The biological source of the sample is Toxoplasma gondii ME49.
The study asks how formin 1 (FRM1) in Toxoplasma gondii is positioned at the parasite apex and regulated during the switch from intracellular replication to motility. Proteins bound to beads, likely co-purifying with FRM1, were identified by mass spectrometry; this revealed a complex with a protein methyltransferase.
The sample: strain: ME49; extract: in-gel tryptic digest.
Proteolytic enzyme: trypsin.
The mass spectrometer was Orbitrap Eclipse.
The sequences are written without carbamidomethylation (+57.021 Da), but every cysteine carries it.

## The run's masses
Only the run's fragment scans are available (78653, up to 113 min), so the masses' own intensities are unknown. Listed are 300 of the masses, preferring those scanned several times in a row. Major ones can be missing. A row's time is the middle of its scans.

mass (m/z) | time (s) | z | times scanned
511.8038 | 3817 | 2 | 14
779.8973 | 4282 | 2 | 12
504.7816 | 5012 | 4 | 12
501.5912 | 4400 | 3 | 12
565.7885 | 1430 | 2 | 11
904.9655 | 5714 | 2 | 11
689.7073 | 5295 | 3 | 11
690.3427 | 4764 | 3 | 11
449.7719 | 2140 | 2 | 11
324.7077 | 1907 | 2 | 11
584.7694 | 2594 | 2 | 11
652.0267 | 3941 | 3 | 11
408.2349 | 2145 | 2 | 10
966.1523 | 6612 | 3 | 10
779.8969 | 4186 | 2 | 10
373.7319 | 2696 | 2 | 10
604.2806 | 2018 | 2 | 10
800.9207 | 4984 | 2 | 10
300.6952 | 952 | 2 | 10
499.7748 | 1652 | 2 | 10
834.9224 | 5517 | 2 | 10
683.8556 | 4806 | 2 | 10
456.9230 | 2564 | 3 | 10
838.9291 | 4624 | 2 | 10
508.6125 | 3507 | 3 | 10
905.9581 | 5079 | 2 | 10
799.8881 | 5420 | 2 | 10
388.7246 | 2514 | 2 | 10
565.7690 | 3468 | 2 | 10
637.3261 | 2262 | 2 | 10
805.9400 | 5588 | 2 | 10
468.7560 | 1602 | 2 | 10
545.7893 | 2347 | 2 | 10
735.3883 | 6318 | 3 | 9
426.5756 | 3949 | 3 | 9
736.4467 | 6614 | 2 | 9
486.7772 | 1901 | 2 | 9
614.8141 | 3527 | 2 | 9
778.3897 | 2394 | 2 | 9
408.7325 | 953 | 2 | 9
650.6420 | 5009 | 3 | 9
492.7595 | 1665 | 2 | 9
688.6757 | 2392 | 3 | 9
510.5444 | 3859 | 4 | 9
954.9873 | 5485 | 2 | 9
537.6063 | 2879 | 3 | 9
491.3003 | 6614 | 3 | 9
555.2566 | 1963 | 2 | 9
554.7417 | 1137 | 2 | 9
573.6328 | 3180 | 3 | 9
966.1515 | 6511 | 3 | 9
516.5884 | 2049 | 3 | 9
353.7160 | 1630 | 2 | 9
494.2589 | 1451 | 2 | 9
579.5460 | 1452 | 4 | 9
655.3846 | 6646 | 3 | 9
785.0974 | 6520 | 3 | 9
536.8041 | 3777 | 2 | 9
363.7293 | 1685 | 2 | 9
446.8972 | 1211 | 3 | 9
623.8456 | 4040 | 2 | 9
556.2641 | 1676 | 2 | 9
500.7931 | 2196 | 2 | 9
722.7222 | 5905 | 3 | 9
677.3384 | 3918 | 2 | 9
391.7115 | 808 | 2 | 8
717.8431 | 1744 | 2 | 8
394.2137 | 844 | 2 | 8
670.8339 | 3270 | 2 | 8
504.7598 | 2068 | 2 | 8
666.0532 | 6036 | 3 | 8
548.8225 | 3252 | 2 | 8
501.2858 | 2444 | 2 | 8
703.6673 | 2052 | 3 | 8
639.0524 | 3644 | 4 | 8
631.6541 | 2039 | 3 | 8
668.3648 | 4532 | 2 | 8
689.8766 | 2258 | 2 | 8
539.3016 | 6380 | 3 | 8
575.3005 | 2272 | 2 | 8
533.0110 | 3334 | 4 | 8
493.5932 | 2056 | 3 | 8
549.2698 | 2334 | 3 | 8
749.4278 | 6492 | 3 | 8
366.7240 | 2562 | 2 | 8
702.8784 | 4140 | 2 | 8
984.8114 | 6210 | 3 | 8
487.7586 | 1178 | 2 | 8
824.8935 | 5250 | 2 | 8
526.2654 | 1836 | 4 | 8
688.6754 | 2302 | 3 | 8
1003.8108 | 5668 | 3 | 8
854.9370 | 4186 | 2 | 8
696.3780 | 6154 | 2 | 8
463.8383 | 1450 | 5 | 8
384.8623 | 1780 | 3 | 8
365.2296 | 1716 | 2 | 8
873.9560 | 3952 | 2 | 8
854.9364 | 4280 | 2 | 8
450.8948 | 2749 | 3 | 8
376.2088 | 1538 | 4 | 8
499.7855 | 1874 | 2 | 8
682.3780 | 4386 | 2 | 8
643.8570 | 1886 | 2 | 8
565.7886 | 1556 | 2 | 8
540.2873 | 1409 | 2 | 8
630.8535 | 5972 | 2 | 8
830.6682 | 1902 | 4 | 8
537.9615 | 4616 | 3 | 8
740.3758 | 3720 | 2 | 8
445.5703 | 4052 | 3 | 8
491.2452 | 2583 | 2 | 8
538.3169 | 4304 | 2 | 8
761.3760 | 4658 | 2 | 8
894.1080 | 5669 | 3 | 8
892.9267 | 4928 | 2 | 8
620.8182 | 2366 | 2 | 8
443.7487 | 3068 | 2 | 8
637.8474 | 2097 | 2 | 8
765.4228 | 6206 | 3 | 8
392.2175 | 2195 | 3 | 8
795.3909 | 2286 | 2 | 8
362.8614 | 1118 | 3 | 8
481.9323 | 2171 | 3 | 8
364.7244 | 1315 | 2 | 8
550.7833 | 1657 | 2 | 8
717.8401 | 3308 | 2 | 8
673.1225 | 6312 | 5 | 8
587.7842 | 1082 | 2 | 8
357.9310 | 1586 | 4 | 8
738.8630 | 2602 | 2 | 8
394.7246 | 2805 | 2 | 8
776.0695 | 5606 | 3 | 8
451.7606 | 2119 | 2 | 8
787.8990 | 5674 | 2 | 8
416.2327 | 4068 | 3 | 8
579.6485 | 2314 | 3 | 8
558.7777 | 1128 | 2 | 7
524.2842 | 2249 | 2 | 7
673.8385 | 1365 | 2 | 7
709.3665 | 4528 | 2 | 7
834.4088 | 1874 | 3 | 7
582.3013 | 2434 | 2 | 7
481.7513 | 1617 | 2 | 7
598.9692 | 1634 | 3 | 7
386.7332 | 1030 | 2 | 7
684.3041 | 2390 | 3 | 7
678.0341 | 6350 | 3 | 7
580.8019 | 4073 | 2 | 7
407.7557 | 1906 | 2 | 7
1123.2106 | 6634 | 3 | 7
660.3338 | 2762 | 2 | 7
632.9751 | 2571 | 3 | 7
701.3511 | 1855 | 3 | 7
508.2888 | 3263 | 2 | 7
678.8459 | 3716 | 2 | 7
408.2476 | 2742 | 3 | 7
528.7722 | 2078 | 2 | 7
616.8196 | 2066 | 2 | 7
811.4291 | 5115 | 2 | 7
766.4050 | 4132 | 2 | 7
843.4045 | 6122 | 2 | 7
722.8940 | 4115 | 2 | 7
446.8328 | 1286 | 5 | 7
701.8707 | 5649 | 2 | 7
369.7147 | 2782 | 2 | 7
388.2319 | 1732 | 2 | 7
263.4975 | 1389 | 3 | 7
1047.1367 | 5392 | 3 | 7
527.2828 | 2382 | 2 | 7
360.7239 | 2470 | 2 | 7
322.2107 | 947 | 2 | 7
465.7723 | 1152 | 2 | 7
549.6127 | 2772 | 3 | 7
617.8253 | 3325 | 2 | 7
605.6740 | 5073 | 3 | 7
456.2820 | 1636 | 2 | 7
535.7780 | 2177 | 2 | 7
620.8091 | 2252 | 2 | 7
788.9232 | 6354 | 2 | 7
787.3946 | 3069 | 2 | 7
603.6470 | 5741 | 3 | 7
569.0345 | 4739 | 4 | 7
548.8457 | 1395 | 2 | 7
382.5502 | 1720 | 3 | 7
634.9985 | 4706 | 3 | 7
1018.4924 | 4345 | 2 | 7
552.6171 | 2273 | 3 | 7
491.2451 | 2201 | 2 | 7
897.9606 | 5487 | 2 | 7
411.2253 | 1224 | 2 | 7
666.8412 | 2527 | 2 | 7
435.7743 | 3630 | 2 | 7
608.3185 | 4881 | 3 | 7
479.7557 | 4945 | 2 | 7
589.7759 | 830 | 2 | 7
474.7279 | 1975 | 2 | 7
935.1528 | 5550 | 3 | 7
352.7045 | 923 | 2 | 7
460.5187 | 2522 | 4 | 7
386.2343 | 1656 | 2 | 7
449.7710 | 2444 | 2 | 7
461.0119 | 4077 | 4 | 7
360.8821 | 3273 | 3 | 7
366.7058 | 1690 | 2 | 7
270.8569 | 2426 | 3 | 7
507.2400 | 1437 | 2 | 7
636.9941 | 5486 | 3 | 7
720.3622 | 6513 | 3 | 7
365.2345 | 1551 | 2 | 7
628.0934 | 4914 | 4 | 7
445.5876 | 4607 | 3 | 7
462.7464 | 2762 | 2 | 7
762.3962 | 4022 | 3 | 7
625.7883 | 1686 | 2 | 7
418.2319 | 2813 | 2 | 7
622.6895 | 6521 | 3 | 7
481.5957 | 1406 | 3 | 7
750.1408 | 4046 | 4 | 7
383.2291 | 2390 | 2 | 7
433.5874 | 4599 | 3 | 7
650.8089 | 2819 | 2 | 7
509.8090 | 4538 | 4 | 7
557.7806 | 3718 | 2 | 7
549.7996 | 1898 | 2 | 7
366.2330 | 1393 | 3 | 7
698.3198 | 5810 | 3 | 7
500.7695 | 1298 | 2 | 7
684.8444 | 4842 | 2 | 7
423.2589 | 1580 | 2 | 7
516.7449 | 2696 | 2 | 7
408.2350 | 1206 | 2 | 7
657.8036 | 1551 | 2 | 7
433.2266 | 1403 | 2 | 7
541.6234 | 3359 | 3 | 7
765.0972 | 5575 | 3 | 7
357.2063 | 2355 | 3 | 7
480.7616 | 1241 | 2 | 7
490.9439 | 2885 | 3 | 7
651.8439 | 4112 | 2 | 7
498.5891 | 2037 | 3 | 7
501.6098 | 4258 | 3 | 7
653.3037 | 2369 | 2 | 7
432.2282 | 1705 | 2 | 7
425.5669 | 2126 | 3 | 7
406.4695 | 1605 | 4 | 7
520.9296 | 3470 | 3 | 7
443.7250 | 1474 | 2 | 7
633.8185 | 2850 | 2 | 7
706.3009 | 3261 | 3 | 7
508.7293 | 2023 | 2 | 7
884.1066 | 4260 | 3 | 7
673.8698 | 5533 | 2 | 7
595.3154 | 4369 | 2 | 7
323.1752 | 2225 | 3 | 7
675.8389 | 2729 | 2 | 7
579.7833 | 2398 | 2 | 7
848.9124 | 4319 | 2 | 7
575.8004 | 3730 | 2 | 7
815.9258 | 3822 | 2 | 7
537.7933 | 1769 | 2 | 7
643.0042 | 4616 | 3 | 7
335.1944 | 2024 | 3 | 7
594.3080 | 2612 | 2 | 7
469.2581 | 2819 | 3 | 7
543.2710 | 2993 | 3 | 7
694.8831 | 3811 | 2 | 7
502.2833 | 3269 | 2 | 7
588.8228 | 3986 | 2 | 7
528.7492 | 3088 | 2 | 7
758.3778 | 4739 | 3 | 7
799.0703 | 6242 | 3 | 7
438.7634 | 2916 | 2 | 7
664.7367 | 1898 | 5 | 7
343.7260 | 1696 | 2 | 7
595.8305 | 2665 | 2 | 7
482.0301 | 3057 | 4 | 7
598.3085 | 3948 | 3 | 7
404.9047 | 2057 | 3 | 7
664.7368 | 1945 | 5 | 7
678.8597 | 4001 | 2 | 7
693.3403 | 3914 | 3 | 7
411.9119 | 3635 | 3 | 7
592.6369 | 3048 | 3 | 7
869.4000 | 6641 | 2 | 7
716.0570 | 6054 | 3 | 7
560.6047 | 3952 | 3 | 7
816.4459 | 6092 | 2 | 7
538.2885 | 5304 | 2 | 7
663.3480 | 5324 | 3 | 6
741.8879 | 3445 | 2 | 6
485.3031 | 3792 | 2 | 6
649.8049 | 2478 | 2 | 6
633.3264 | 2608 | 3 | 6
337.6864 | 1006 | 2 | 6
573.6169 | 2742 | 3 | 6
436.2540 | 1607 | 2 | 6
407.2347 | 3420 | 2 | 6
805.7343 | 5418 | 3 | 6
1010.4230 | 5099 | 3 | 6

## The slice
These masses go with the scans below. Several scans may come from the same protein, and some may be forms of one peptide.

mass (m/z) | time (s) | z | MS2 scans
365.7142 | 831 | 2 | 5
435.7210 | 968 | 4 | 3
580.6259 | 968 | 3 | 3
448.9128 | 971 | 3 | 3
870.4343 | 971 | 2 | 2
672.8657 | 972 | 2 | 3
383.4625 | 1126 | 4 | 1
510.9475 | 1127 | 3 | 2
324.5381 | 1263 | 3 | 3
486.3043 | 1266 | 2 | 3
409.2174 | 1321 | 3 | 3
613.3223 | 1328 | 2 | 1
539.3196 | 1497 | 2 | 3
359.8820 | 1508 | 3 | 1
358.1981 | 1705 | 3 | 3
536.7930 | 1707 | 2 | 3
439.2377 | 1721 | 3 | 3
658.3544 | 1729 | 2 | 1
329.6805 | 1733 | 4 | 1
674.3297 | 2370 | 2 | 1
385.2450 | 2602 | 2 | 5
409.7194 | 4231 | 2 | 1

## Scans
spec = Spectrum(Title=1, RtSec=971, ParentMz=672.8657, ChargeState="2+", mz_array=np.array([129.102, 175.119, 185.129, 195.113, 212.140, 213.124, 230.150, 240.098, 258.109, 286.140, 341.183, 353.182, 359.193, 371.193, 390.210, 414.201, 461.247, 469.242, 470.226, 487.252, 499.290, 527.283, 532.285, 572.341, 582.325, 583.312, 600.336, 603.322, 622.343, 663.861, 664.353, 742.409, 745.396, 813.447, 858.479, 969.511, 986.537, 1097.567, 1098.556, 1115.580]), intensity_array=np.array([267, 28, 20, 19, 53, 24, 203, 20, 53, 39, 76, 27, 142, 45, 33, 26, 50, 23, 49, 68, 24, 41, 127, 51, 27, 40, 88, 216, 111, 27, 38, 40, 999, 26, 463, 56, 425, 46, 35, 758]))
Proposed peptides:
* TKEQIAAAAAAGSR, probability 0.99
Peaks accounted for: 175.119: y1; 390.210: y4; 461.247: y5; 532.285: y6; 603.322: y7; 745.396: y9; 858.479: y10; 986.537: y11; 1115.580: y12; 622.343: y13++; 230.150: b2; 359.193: b3; 487.252: b4; 600.336: b5; 742.409: b7; 813.447: b8; 969.511: y11-NH3; 1097.567: y12-H2O; 1098.556: y12-NH3; 212.140: b2-H2O; 213.124: b2-NH3; 341.183: b3-H2O; 469.242: b4-H2O; 470.226: b4-NH3; 582.325: b5-H2O; 583.312: b5-NH3; 572.341: a5; 663.861: parent-H2O++; 664.353: parent-NH3++; 185.129: internal-IA; 240.098: internal-EQ-H2O; 258.109: internal-EQ; 353.182: internal-EQI-H2O; 371.193: internal-EQI; 499.290: internal-KEQI

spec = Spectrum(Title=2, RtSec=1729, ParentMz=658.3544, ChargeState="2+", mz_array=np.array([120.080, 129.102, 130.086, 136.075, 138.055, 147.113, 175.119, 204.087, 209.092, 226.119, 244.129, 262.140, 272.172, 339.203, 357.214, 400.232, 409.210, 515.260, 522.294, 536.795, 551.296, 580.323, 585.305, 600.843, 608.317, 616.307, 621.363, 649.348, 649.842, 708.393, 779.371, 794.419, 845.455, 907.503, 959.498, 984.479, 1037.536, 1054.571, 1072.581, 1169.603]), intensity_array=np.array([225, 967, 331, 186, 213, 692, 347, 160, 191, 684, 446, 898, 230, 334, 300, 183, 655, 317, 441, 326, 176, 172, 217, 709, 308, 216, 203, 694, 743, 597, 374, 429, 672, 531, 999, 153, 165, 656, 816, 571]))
Proposed peptides:
* DKLNHSVLFDK, probability 0.99
Peaks accounted for: 147.113: y1; 262.140: y2; 409.210: y3; 522.294: y4; 621.363: y5; 708.393: y6; 845.455: y7; 959.498: y8; 1072.581: y9; 536.795: y9++; 600.843: y10++; 244.129: b2; 357.214: b3; 608.317: b5; 794.419: b7; 907.503: b8; 1054.571: b9; 1169.603: b10; 585.305: b10++; 129.102: y1-H2O; 130.086: y1-NH3; 226.119: b2-H2O; 339.203: b3-H2O; 1037.536: b9-NH3; 580.323: a5; 649.348: parent-H2O++; 649.842: parent-NH3++; 120.080: immonium F

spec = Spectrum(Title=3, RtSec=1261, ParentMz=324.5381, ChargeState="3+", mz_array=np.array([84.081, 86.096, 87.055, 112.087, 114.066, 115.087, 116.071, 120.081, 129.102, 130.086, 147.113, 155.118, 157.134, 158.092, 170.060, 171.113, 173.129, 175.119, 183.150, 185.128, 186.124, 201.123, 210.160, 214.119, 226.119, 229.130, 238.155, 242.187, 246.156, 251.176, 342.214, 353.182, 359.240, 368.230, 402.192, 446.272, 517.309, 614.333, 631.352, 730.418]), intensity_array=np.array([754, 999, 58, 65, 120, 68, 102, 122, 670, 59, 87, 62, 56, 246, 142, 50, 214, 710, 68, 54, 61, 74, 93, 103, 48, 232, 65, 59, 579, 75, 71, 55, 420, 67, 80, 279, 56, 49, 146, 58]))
Proposed peptides:
* LKVNASLAR, probability 0.98
Peaks accounted for: 175.119: y1; 246.156: y2; 359.240: y3; 446.272: y4; 517.309: y5; 631.352: y6; 730.418: y7; 242.187: b2; 158.092: y1-NH3; 229.130: y2-NH3; 342.214: y3-NH3; 157.134: internal-LA-CO; 173.129: internal-SL-CO; 185.128: internal-LA; 186.124: internal-VN-CO; 201.123: internal-SL; 214.119: internal-VN; 84.081: immonium K-NH3; 86.096: immonium L/I; 87.055: immonium N; 112.087: immonium R-NH3

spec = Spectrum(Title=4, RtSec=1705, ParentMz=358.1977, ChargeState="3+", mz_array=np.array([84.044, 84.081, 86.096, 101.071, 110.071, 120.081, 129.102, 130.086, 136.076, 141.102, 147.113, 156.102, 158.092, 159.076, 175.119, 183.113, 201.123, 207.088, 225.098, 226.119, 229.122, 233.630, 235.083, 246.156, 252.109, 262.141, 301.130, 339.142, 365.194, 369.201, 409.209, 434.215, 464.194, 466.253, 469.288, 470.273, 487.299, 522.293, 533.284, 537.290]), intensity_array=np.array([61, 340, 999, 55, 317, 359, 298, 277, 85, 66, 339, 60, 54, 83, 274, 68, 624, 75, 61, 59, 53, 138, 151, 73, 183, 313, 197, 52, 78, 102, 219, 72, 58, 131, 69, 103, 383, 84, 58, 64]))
Compared with scan 2, the neutral mass is about 243.12 Da lighter. The peaks in common include scan 2's y1, y2, y3 and y4. Shifted by that mass: that scan's b5 to 365.194 (b3 here).
Proposed peptides:
* LNHSVLFDK, probability 0.99
Peaks accounted for: 147.113: y1; 262.141: y2; 409.209: y3; 522.293: y4; 365.194: b3; 129.102: y1-H2O; 130.086: y1-NH3; 434.215: b4-H2O; 533.284: b5-H2O; 207.088: internal-HS-H2O; 225.098: internal-HS; 252.109: internal-NH; 339.142: internal-NHS; 84.081: immonium K-NH3; 86.096: immonium L/I; 110.071: immonium H; 120.081: immonium F
Further peaks fit a co-eluting peptide: YHYTVIDAPGHR (4+), giving 175.119: y1; 301.130: b2; 369.201: y3; 464.194: b3; 466.253: y4; 537.290: y5

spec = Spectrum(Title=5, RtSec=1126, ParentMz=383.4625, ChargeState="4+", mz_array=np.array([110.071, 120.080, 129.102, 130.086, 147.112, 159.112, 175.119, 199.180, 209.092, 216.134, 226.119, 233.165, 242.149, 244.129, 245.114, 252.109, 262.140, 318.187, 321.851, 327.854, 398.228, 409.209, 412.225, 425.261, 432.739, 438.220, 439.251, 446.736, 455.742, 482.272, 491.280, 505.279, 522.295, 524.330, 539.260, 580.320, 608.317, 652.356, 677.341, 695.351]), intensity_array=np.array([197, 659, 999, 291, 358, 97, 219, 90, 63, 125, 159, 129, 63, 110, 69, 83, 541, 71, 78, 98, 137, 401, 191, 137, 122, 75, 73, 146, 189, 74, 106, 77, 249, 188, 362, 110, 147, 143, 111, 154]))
Against scan 2, this peptide measures about 215.13 Da heavier. The peaks in common include that scan's y1, y2, y3 and y4.
Proposed peptides:
* SKDKLNHSVLFDK, probability 0.99
Peaks accounted for: 147.112: y1; 262.140: y2; 409.209: y3; 522.295: y4; 216.134: b2; 412.225: b7++; 455.742: b8++; 505.279: b9++; 129.102: y1-H2O; 130.086: y1-NH3; 244.129: y2-H2O; 245.114: y2-NH3; 446.736: b8-H2O++; 252.109: internal-NH; 110.071: immonium H; 120.080: immonium F

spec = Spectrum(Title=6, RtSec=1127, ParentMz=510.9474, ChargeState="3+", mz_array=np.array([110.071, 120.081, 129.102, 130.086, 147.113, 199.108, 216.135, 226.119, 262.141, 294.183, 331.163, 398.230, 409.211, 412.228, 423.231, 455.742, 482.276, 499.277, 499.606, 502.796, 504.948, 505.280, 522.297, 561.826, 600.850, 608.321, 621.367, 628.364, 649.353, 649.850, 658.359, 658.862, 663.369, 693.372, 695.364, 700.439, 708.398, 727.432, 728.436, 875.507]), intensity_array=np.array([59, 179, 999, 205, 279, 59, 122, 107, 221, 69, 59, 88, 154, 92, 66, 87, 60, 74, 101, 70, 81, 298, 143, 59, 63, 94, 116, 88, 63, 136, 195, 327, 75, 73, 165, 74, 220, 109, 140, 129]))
Same neutral mass as scan 5, in a different charge state and at about the same time. The peaks in common include that scan's b2, b7++, b8++, b9++, y1, y2, y3 and y4.
Proposed peptides:
* SKDKLNHSVLFDK, probability 0.99
Peaks accounted for: 147.113: y1; 262.141: y2; 409.211: y3; 522.297: y4; 621.367: y5; 708.398: y6; 423.231: y7++; 600.850: y10++; 658.359: y11++; 216.135: b2; 331.163: b3; 412.228: b7++; 455.742: b8++; 505.280: b9++; 561.826: b10++; 129.102: y1-H2O; 130.086: y1-NH3; 649.353: y11-H2O++; 649.850: y11-NH3++; 199.108: b2-NH3; 504.948: parent-H2O+++; 110.071: immonium H; 120.081: immonium F

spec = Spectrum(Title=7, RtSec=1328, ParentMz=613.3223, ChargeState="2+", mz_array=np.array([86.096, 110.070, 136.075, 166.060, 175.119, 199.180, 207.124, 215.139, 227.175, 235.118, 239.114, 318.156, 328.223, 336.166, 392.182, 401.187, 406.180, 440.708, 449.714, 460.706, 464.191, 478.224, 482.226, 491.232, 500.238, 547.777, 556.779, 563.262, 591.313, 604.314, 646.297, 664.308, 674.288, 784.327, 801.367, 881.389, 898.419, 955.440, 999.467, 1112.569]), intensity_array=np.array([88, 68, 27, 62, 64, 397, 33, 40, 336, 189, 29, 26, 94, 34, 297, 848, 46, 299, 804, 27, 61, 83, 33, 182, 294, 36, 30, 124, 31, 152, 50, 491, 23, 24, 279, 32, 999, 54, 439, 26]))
Proposed peptides:
* LITPHTVCER, probability 0.99
Peaks accounted for: 175.119: y1; 464.191: y3; 563.262: y4; 664.308: y5; 801.367: y6; 401.187: y6++; 898.419: y7; 449.714: y7++; 999.467: y8; 500.238: y8++; 556.779: y9++; 227.175: b2; 328.223: b3; 646.297: y5-H2O; 392.182: y6-H2O++; 881.389: y7-NH3; 440.708: y7-H2O++; 491.232: y8-H2O++; 547.777: y9-H2O++; 199.180: a2; 604.314: parent-H2O++; 207.124: internal-PH-CO; 215.139: internal-IT; 235.118: internal-PH; 239.114: internal-HT; 318.156: internal-TPH-H2O; 336.166: internal-TPH; 86.096: immonium L/I; 110.070: immonium H

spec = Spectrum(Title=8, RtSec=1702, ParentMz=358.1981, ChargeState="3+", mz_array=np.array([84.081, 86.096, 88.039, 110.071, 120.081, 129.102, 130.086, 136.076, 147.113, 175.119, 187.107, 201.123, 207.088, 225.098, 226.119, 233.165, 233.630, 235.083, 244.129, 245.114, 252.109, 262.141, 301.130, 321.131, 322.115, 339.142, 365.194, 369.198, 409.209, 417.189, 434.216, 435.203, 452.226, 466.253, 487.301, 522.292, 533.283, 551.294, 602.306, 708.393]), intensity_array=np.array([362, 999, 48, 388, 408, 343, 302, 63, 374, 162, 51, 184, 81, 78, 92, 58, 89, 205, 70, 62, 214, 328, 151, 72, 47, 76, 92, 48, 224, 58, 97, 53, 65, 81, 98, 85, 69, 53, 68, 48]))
Same precursor as scan 4 and at about the same time. Recurring here: that scan's b3, y1, y2, y3 and y4.
Proposed peptides:
* LNHSVLFDK, probability 0.99
Peaks accounted for: 147.113: y1; 262.141: y2; 409.209: y3; 522.292: y4; 708.393: y6; 365.194: b3; 452.226: b4; 551.294: b5; 129.102: y1-H2O; 130.086: y1-NH3; 244.129: y2-H2O; 245.114: y2-NH3; 434.216: b4-H2O; 435.203: b4-NH3; 533.283: b5-H2O; 187.107: internal-SV; 207.088: internal-HS-H2O; 225.098: internal-HS; 252.109: internal-NH; 321.131: internal-NHS-H2O; 339.142: internal-NHS; 84.081: immonium K-NH3; 86.096: immonium L/I; 88.039: immonium D; 110.071: immonium H; 120.081: immonium F

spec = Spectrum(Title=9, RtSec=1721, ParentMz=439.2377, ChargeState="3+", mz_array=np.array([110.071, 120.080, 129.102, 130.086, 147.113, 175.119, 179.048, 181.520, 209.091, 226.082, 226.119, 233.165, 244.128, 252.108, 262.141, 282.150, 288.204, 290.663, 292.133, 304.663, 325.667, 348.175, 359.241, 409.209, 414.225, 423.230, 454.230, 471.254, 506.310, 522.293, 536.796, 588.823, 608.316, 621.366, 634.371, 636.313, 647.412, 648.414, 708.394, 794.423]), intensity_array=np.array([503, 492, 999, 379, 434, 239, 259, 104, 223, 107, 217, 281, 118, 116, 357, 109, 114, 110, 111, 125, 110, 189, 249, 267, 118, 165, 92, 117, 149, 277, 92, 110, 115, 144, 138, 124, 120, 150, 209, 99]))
The same neutral mass as scan 2, in a different charge state and at about the same time. The peaks in common include scan 2's b7, y1, y2, y3, y4, y5, y6 and y9++.
Proposed peptides:
* DKLNHSVLFDK, probability 0.99
Peaks accounted for: 147.113: y1; 262.141: y2; 409.209: y3; 522.293: y4; 621.366: y5; 708.394: y6; 423.230: y7++; 536.796: y9++; 244.128: b2; 471.254: b4; 608.316: b5; 304.663: b5++; 348.175: b6++; 794.423: b7; 129.102: y1-H2O; 130.086: y1-NH3; 414.225: y7-H2O++; 226.119: b2-H2O; 454.230: b4-NH3; 252.108: internal-NH; 110.071: immonium H; 120.080: immonium F

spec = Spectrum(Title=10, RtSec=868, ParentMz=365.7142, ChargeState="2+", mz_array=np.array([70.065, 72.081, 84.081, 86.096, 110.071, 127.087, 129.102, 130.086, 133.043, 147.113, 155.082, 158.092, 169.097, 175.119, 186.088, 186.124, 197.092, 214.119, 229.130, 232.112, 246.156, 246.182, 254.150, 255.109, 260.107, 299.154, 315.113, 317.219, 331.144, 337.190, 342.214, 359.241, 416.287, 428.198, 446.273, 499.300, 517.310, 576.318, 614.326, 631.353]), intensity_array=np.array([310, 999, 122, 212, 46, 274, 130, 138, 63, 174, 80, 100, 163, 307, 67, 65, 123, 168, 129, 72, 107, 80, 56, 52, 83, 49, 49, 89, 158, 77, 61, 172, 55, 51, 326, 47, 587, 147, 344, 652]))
Against scan 3, this peptide measures about 241.18 Da lighter. Recurring here: that scan's y1, y2, y3, y4, y5 and y6.
Proposed peptides:
* VNASLAR, probability 0.99
Peaks accounted for: 175.119: y1; 246.156: y2; 359.241: y3; 446.273: y4; 517.310: y5; 631.353: y6; 214.119: b2; 158.092: y1-NH3; 229.130: y2-NH3; 342.214: y3-NH3; 499.300: y5-H2O; 614.326: y6-NH3; 197.092: b2-NH3; 186.124: a2; 186.088: internal-NA; 72.081: immonium V; 86.096: immonium L/I
Further peaks fit a co-eluting peptide: GPCVAVK (2+), giving 147.113: y1; 155.082: b2; 246.182: y2; 315.113: b3; 317.219: y3; 416.287: y4; 576.318: y5

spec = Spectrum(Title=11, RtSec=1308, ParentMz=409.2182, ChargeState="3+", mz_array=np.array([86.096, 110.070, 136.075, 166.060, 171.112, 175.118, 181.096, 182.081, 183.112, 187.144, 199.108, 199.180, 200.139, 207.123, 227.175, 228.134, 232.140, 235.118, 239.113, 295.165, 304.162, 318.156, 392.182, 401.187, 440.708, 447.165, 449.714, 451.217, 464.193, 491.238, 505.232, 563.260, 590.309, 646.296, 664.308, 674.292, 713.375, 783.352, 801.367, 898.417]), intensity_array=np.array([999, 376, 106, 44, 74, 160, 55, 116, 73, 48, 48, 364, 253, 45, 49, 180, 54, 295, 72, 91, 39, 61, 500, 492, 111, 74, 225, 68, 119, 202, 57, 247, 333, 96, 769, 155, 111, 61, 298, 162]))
The same neutral mass as scan 7, in a different charge state and at about the same time. Recurring here: that scan's y1, y3, y4, y5, y6, y6++, y7 and y7++.
Proposed peptides:
* LITPHTVCER, probability 0.99
Peaks accounted for: 175.118: y1; 304.162: y2; 464.193: y3; 563.260: y4; 664.308: y5; 801.367: y6; 401.187: y6++; 898.417: y7; 449.714: y7++; 227.175: b2; 447.165: y3-NH3; 646.296: y5-H2O; 783.352: y6-H2O; 392.182: y6-H2O++; 440.708: y7-H2O++; 491.238: y8-H2O++; 199.180: a2; 171.112: internal-TP-CO; 181.096: internal-TP-H2O; 199.108: internal-TP; 207.123: internal-PH-CO; 235.118: internal-PH; 239.113: internal-HT; 86.096: immonium L/I; 110.070: immonium H

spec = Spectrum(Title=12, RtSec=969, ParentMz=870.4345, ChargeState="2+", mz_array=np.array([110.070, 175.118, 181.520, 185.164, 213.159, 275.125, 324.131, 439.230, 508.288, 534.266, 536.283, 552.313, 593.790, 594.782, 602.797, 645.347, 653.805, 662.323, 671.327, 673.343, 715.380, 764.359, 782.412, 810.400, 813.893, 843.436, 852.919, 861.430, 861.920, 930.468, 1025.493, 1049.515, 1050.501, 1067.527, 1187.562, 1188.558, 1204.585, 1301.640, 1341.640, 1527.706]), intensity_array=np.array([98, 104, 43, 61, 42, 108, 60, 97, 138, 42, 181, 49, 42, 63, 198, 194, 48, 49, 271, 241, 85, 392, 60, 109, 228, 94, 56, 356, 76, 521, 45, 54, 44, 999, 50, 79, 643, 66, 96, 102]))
Proposed peptides:
* IVGEHHHSQYIYTR, probability 0.99
Peaks accounted for: 175.118: y1; 439.230: y3; 552.313: y4; 715.380: y5; 843.436: y6; 930.468: y7; 1067.527: y8; 534.266: y8++; 1204.585: y9; 602.797: y9++; 1341.640: y10; 671.327: y10++; 1527.706: y12; 764.359: y12++; 813.893: y13++; 213.159: b2; 536.283: b5; 673.343: b6; 810.400: b7; 1025.493: b9; 1188.558: b10; 594.782: b10++; 1301.640: b11; 1049.515: y8-H2O; 1050.501: y8-NH3; 1187.562: y9-NH3; 593.790: y9-H2O++; 662.323: y10-H2O++; 185.164: a2; 508.288: a5; 645.347: a6; 861.430: parent-H2O++; 861.920: parent-NH3++; 275.125: internal-HH; 324.131: internal-GEH; 110.070: immonium H

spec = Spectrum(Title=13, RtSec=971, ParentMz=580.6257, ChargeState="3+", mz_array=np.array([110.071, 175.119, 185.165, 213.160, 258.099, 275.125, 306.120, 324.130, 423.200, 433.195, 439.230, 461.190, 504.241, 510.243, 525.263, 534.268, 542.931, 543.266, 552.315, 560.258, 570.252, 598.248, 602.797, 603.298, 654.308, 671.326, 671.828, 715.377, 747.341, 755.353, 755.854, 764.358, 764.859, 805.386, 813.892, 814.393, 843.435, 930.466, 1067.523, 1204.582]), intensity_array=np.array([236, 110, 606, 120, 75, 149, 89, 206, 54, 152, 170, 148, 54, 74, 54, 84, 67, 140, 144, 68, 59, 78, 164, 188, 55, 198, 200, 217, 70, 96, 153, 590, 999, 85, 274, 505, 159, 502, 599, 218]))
The same neutral mass as scan 12, at another charge and at about the same time. The peaks in common include that scan's y7, y8, y8++, y9, y9++, y10++, y12++ and y13++.
Proposed peptides:
* IVGEHHHSQYIYTR, probability 0.99
Peaks accounted for: 175.119: y1; 439.230: y3; 552.315: y4; 715.377: y5; 843.435: y6; 930.466: y7; 1067.523: y8; 534.268: y8++; 1204.582: y9; 602.797: y9++; 671.326: y10++; 764.358: y12++; 813.892: y13++; 542.931: y13+++; 213.160: b2; 525.263: y8-H2O++; 755.353: y12-H2O++; 805.386: y13-NH3++; 504.241: b9-H2O++; 185.165: a2; 275.125: internal-HH; 306.120: internal-GEH-H2O; 324.130: internal-GEH; 423.200: internal-VGEH; 461.190: internal-GEHH; 110.071: immonium H; 603.298: y9++ isotope; 671.828: y10++ isotope; 755.854: y12-H2O++ isotope; 764.859: y12++ isotope; 814.393: y13++ isotope

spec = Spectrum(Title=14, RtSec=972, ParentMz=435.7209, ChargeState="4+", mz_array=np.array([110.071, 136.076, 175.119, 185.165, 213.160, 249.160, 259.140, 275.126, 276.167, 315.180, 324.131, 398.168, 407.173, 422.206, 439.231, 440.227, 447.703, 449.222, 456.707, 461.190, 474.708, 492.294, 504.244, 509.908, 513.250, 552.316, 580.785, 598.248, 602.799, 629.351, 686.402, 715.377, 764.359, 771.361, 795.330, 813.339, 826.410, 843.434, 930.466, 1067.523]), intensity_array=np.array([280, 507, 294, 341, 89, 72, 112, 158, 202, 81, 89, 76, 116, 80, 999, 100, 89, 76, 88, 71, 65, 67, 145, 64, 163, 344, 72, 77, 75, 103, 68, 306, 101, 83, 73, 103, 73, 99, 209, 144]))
The same neutral mass as scan 12, at another charge and at about the same time. The peaks in common include scan 12's y3, y4, y5, y6, y7, y8, y9++ and y12++.
Proposed peptides:
* IVGEHHHSQYIYTR, probability 0.99
Peaks accounted for: 175.119: y1; 276.167: y2; 439.231: y3; 552.316: y4; 715.377: y5; 843.434: y6; 930.466: y7; 1067.523: y8; 602.799: y9++; 764.359: y12++; 509.908: y12+++; 213.160: b2; 449.222: b8++; 513.250: b9++; 259.140: y2-NH3; 422.206: y3-NH3; 826.410: y6-NH3; 504.244: b9-H2O++; 185.165: a2; 275.126: internal-HH; 324.131: internal-GEH; 461.190: internal-GEHH; 110.071: immonium H; 136.076: immonium Y

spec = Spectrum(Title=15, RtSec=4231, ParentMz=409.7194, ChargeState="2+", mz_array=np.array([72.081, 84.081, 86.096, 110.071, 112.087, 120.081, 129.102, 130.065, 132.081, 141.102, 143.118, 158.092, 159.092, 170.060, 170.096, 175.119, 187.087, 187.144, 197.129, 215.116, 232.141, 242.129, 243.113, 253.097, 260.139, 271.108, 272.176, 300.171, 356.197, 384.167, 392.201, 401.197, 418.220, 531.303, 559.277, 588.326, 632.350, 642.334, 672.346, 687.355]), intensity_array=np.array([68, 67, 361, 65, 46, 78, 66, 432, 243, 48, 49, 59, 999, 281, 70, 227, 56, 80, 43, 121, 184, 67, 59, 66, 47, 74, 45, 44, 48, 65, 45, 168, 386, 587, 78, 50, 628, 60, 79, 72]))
Proposed peptides: none found

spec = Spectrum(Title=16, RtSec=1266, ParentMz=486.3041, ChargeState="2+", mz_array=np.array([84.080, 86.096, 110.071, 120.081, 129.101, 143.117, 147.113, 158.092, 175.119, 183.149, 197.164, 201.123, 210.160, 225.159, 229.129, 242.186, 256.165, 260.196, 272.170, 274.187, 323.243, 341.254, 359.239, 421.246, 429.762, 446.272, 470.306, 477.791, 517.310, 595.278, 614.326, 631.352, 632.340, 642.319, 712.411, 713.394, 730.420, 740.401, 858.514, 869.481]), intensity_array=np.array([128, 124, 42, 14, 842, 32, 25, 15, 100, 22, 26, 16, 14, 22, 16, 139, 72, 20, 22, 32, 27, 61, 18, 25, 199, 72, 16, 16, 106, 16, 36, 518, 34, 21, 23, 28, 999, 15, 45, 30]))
Same neutral mass as scan 3, in a different charge state and at about the same time. Recurring here: scan 3's b2, y1, y3, y4, y5, y6 and y7.
Proposed peptides:
* LKVNASLAR, probability 0.99
Peaks accounted for: 175.119: y1; 359.239: y3; 446.272: y4; 517.310: y5; 631.352: y6; 730.420: y7; 858.514: y8; 429.762: y8++; 242.186: b2; 341.254: b3; 158.092: y1-NH3; 229.129: y2-NH3; 614.326: y6-NH3; 712.411: y7-H2O; 713.394: y7-NH3; 421.246: y8-NH3++; 225.159: b2-NH3; 323.243: b3-H2O; 477.791: parent-NH3++; 201.123: internal-SL; 84.080: immonium K-NH3; 86.096: immonium L/I

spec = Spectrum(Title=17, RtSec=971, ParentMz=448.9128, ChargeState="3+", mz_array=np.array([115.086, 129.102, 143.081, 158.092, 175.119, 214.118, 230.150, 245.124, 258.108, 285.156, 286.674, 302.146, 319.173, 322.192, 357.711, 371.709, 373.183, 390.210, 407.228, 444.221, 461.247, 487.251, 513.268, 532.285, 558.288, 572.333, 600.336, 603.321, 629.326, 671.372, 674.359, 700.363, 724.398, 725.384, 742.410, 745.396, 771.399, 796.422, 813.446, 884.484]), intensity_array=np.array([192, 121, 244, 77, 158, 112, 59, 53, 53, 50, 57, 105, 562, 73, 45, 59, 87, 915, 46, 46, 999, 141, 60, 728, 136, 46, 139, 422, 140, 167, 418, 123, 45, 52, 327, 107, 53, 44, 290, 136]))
Same neutral mass as scan 1, in a different charge state and at about the same time. Recurring here: scan 1's b7, b8, y1, y4, y5, y6, y7 and y9.
Proposed peptides:
* TKEQIAAAAAAGSR, probability 0.95
Peaks accounted for: 175.119: y1; 319.173: y3; 390.210: y4; 461.247: y5; 532.285: y6; 603.321: y7; 674.359: y8; 745.396: y9; 558.288: y12++; 230.150: b2; 487.251: b4; 600.336: b5; 671.372: b6; 742.410: b7; 371.709: b7++; 813.446: b8; 407.228: b8++; 884.484: b9; 158.092: y1-NH3; 245.124: y2-NH3; 302.146: y3-NH3; 373.183: y4-NH3; 444.221: y5-NH3; 724.398: b7-H2O; 725.384: b7-NH3; 796.422: b8-NH3; 115.086: internal-AA-CO; 143.081: internal-AA; 214.118: internal-AAA; 258.108: internal-EQ; 285.156: internal-AAAA

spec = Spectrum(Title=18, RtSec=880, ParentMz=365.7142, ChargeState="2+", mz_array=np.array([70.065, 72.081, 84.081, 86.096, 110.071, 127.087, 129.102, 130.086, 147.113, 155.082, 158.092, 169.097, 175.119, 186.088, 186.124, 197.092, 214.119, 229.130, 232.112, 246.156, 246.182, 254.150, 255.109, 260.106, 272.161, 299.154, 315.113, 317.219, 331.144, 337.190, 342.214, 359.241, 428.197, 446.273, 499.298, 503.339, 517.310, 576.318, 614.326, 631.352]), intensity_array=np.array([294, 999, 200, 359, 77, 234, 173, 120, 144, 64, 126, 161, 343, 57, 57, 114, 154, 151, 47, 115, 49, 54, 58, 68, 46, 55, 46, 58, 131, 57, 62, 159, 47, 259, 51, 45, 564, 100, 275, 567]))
Same precursor as scan 10 and at about the same time. Shared peaks include scan 10's b2, y1, y2, y3, y4, y5 and y6.
Proposed peptides:
* VNASLAR, probability 0.99
Peaks accounted for: 175.119: y1; 246.156: y2; 359.241: y3; 446.273: y4; 517.310: y5; 631.352: y6; 214.119: b2; 158.092: y1-NH3; 229.130: y2-NH3; 342.214: y3-NH3; 499.298: y5-H2O; 614.326: y6-NH3; 197.092: b2-NH3; 186.124: a2; 186.088: internal-NA; 254.150: internal-ASL-H2O; 272.161: internal-ASL; 72.081: immonium V; 86.096: immonium L/I

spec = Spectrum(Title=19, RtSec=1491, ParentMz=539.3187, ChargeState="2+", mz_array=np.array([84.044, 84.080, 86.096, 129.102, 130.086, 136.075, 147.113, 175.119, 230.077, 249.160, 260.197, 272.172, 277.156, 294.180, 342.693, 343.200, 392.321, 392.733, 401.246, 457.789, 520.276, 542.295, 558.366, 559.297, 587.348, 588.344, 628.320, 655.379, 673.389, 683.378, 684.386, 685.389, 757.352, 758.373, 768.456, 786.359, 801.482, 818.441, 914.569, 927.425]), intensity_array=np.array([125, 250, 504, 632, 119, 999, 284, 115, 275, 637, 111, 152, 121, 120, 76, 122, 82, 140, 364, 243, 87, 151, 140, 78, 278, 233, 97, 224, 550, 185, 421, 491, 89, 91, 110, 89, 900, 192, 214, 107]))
Proposed peptides:
* YLKDQGLIK, probability 0.99
Peaks accounted for: 147.113: y1; 260.197: y2; 558.366: y5; 673.389: y6; 801.482: y7; 401.246: y7++; 914.569: y8; 457.789: y8++; 277.156: b2; 520.276: b4; 818.441: b7; 129.102: y1-H2O; 130.086: y1-NH3; 655.379: y6-H2O; 392.733: y7-NH3++; 249.160: a2; 84.044: immonium Q-NH3; 84.080: immonium K-NH3; 86.096: immonium L/I; 136.075: immonium Y

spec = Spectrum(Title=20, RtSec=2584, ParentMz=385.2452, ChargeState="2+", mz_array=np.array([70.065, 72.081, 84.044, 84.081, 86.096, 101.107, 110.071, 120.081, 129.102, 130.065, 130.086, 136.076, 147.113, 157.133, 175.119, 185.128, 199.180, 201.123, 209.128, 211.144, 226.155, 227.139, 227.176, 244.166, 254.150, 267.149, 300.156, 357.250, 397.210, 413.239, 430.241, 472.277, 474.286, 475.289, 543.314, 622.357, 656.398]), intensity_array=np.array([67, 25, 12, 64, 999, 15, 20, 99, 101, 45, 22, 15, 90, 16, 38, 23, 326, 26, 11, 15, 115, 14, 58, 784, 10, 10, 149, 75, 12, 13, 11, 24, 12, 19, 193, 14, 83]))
Proposed peptides:
* LLADIPK, probability 0.99
Peaks accounted for: 147.113: y1; 244.166: y2; 357.250: y3; 472.277: y4; 543.314: y5; 656.398: y6; 227.176: b2; 413.239: b4; 129.102: y1-H2O; 130.086: y1-NH3; 226.155: y2-H2O; 227.139: y2-NH3; 199.180: a2; 157.133: internal-LA-CO; 185.128: internal-LA; 211.144: internal-IP; 300.156: internal-LAD; 397.210: internal-ADIP; 70.065: immonium P; 84.081: immonium K-NH3; 86.096: immonium L/I; 101.107: immonium K

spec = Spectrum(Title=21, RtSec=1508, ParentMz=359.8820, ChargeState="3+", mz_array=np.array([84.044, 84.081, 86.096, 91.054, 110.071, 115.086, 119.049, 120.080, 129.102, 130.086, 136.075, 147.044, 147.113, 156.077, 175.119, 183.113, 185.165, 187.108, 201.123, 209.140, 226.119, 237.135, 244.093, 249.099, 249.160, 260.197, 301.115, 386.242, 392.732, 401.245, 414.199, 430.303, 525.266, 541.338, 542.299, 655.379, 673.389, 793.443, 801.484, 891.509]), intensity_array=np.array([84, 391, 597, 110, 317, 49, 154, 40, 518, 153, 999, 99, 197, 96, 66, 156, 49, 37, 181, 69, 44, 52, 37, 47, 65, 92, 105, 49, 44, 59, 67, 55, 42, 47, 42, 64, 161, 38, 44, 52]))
Same neutral mass as scan 19, at another charge and at about the same time. Shared peaks include scan 19's y1, y2, y6, y7 and y7++.
Proposed peptides:
* YLKDQGLIK, probability 0.99
Peaks accounted for: 147.113: y1; 260.197: y2; 430.303: y4; 673.389: y6; 801.484: y7; 401.245: y7++; 129.102: y1-H2O; 130.086: y1-NH3; 541.338: y5-NH3; 655.379: y6-H2O; 392.732: y7-NH3++; 249.160: a2; 244.093: internal-DQ; 301.115: internal-DQG; 414.199: internal-DQGL; 84.044: immonium Q-NH3; 84.081: immonium K-NH3; 86.096: immonium L/I; 136.075: immonium Y

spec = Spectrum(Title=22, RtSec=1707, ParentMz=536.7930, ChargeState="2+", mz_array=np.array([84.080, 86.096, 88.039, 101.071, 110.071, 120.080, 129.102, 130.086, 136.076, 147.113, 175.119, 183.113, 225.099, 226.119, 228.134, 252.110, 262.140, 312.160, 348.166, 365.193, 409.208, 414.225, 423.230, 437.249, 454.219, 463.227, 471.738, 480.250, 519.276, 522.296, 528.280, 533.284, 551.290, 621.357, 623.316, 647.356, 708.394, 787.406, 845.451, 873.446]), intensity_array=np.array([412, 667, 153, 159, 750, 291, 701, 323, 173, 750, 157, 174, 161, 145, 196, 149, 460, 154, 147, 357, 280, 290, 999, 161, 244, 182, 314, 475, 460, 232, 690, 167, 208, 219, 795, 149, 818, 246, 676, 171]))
The same neutral mass as scan 4, at another charge and at about the same time. The peaks in common include that scan's b3, y1, y2, y3 and y4.
Proposed peptides:
* LNHSVLFDK, probability 0.99
Peaks accounted for: 147.113: y1; 262.140: y2; 409.208: y3; 522.296: y4; 621.357: y5; 708.394: y6; 845.451: y7; 423.230: y7++; 480.250: y8++; 228.134: b2; 365.193: b3; 551.290: b5; 129.102: y1-H2O; 130.086: y1-NH3; 414.225: y7-H2O++; 471.738: y8-NH3++; 348.166: b3-NH3; 533.284: b5-H2O; 647.356: b6-NH3; 528.280: parent-NH3++; 225.099: internal-HS; 252.110: internal-NH; 437.249: internal-HSVL; 84.080: immonium K-NH3; 86.096: immonium L/I; 88.039: immonium D; 110.071: immonium H; 120.080: immonium F

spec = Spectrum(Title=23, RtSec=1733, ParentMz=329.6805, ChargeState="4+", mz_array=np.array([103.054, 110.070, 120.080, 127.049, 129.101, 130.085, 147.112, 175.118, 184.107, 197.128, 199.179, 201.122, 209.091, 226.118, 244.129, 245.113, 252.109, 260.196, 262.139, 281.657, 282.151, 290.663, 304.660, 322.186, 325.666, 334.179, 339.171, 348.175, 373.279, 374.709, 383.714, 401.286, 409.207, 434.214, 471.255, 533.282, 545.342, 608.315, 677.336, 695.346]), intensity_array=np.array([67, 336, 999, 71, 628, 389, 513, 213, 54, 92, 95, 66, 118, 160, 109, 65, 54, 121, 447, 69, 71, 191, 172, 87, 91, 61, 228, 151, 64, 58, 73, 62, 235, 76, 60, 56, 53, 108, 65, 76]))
The same neutral mass as scan 2, in a different charge state and at about the same time. The peaks in common include that scan's b2, b5, y1, y2 and y3.
Proposed peptides:
* DKLNHSVLFDK, probability 0.99
Peaks accounted for: 147.112: y1; 262.139: y2; 409.207: y3; 244.129: b2; 471.255: b4; 608.315: b5; 304.660: b5++; 695.346: b6; 348.175: b6++; 129.101: y1-H2O; 130.085: y1-NH3; 245.113: y2-NH3; 226.118: b2-H2O; 677.336: b6-H2O; 339.171: b6-H2O++; 252.109: internal-NH; 110.070: immonium H; 120.080: immonium F

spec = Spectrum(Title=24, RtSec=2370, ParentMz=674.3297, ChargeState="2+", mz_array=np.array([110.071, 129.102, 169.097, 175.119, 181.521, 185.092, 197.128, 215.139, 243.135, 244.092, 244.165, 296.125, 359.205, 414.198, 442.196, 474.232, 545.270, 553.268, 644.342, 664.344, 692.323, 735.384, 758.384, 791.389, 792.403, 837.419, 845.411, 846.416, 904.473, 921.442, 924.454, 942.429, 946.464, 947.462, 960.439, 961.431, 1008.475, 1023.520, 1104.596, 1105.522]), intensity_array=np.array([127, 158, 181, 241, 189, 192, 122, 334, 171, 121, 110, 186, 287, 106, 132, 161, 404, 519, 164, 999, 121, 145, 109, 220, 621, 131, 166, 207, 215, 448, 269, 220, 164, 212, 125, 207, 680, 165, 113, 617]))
Proposed peptides:
* LEPSEGAPASFSR, probability 0.99
Peaks accounted for: 175.119: y1; 664.344: y6; 735.384: y7; 792.403: y8; 921.442: y9; 1008.475: y10; 1105.522: y11; 553.268: y11++; 243.135: b2; 215.139: a2; 169.097: internal-AP; 185.092: internal-PS; 442.196: internal-PSEGA

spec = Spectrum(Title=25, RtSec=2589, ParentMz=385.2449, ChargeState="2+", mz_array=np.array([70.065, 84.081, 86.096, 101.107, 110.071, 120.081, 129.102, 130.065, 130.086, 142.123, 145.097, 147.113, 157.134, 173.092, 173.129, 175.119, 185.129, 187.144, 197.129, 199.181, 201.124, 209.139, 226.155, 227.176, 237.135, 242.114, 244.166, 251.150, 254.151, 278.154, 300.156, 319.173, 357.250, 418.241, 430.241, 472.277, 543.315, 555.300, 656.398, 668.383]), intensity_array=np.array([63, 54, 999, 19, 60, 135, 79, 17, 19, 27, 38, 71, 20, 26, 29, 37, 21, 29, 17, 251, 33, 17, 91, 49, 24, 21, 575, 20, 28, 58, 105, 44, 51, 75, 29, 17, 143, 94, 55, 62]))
Same precursor as scan 20 and at about the same time. The peaks in common include scan 20's b2, y1, y2, y3, y4, y5 and y6.
Proposed peptides:
* LLADIPK, probability 0.99
Peaks accounted for: 147.113: y1; 244.166: y2; 357.250: y3; 472.277: y4; 543.315: y5; 656.398: y6; 227.176: b2; 129.102: y1-H2O; 130.086: y1-NH3; 226.155: y2-H2O; 199.181: a2; 157.134: internal-LA-CO; 185.129: internal-LA; 300.156: internal-LAD; 70.065: immonium P; 84.081: immonium K-NH3; 86.096: immonium L/I; 101.107: immonium K
Further peaks fit a co-eluting peptide: LTASLLHVGSR (3+), giving 175.119: y1; 319.173: y3; 418.241: y4; 555.300: y5; 668.383: y6

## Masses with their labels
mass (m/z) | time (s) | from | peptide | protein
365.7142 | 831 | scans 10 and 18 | VNASLAR | RPS25
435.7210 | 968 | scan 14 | IVGEHHHSQYIYTR | RPS25
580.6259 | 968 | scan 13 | IVGEHHHSQYIYTR | RPS25
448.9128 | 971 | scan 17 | TKEQIAAAAAAGSR | RPS25
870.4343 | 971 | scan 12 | IVGEHHHSQYIYTR | RPS25
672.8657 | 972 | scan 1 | TKEQIAAAAAAGSR | RPS25
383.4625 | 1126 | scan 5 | SKDKLNHSVLFDK | RPS25
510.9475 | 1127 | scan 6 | SKDKLNHSVLFDK | RPS25
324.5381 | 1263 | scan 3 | LKVNASLAR | RPS25
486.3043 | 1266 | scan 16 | LKVNASLAR | RPS25
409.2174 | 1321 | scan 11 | LITPHTVCER | RPS25
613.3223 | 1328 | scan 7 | LITPHTVCER | RPS25
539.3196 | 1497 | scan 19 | YLKDQGLIK | RPS25
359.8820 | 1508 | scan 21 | YLKDQGLIK | RPS25
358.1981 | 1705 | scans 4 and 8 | LNHSVLFDK | RPS25
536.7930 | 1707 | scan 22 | LNHSVLFDK | RPS25
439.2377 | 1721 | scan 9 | DKLNHSVLFDK | RPS25
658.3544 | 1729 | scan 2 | DKLNHSVLFDK | RPS25
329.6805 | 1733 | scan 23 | DKLNHSVLFDK | RPS25
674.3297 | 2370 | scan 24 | LEPSEGAPASFSR | Sad1/UNC family protein (S8EZ73)
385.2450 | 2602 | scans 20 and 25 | LLADIPK | RPS25
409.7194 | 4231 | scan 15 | not assigned | -

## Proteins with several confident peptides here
- Scans 1, 2, 3, 4, 5, 6, 7, 8, 9, 10, 11, 12, 13, 14, 16, 17, 18, 19, 20, 21, 22, 23 and 25: 10 peptides of 40S ribosomal protein S25 (RPS25, S8GAY1). These scans cover residues 61-74, 85-97, 103-109, 112-130 and 135-157 of its 161 residues.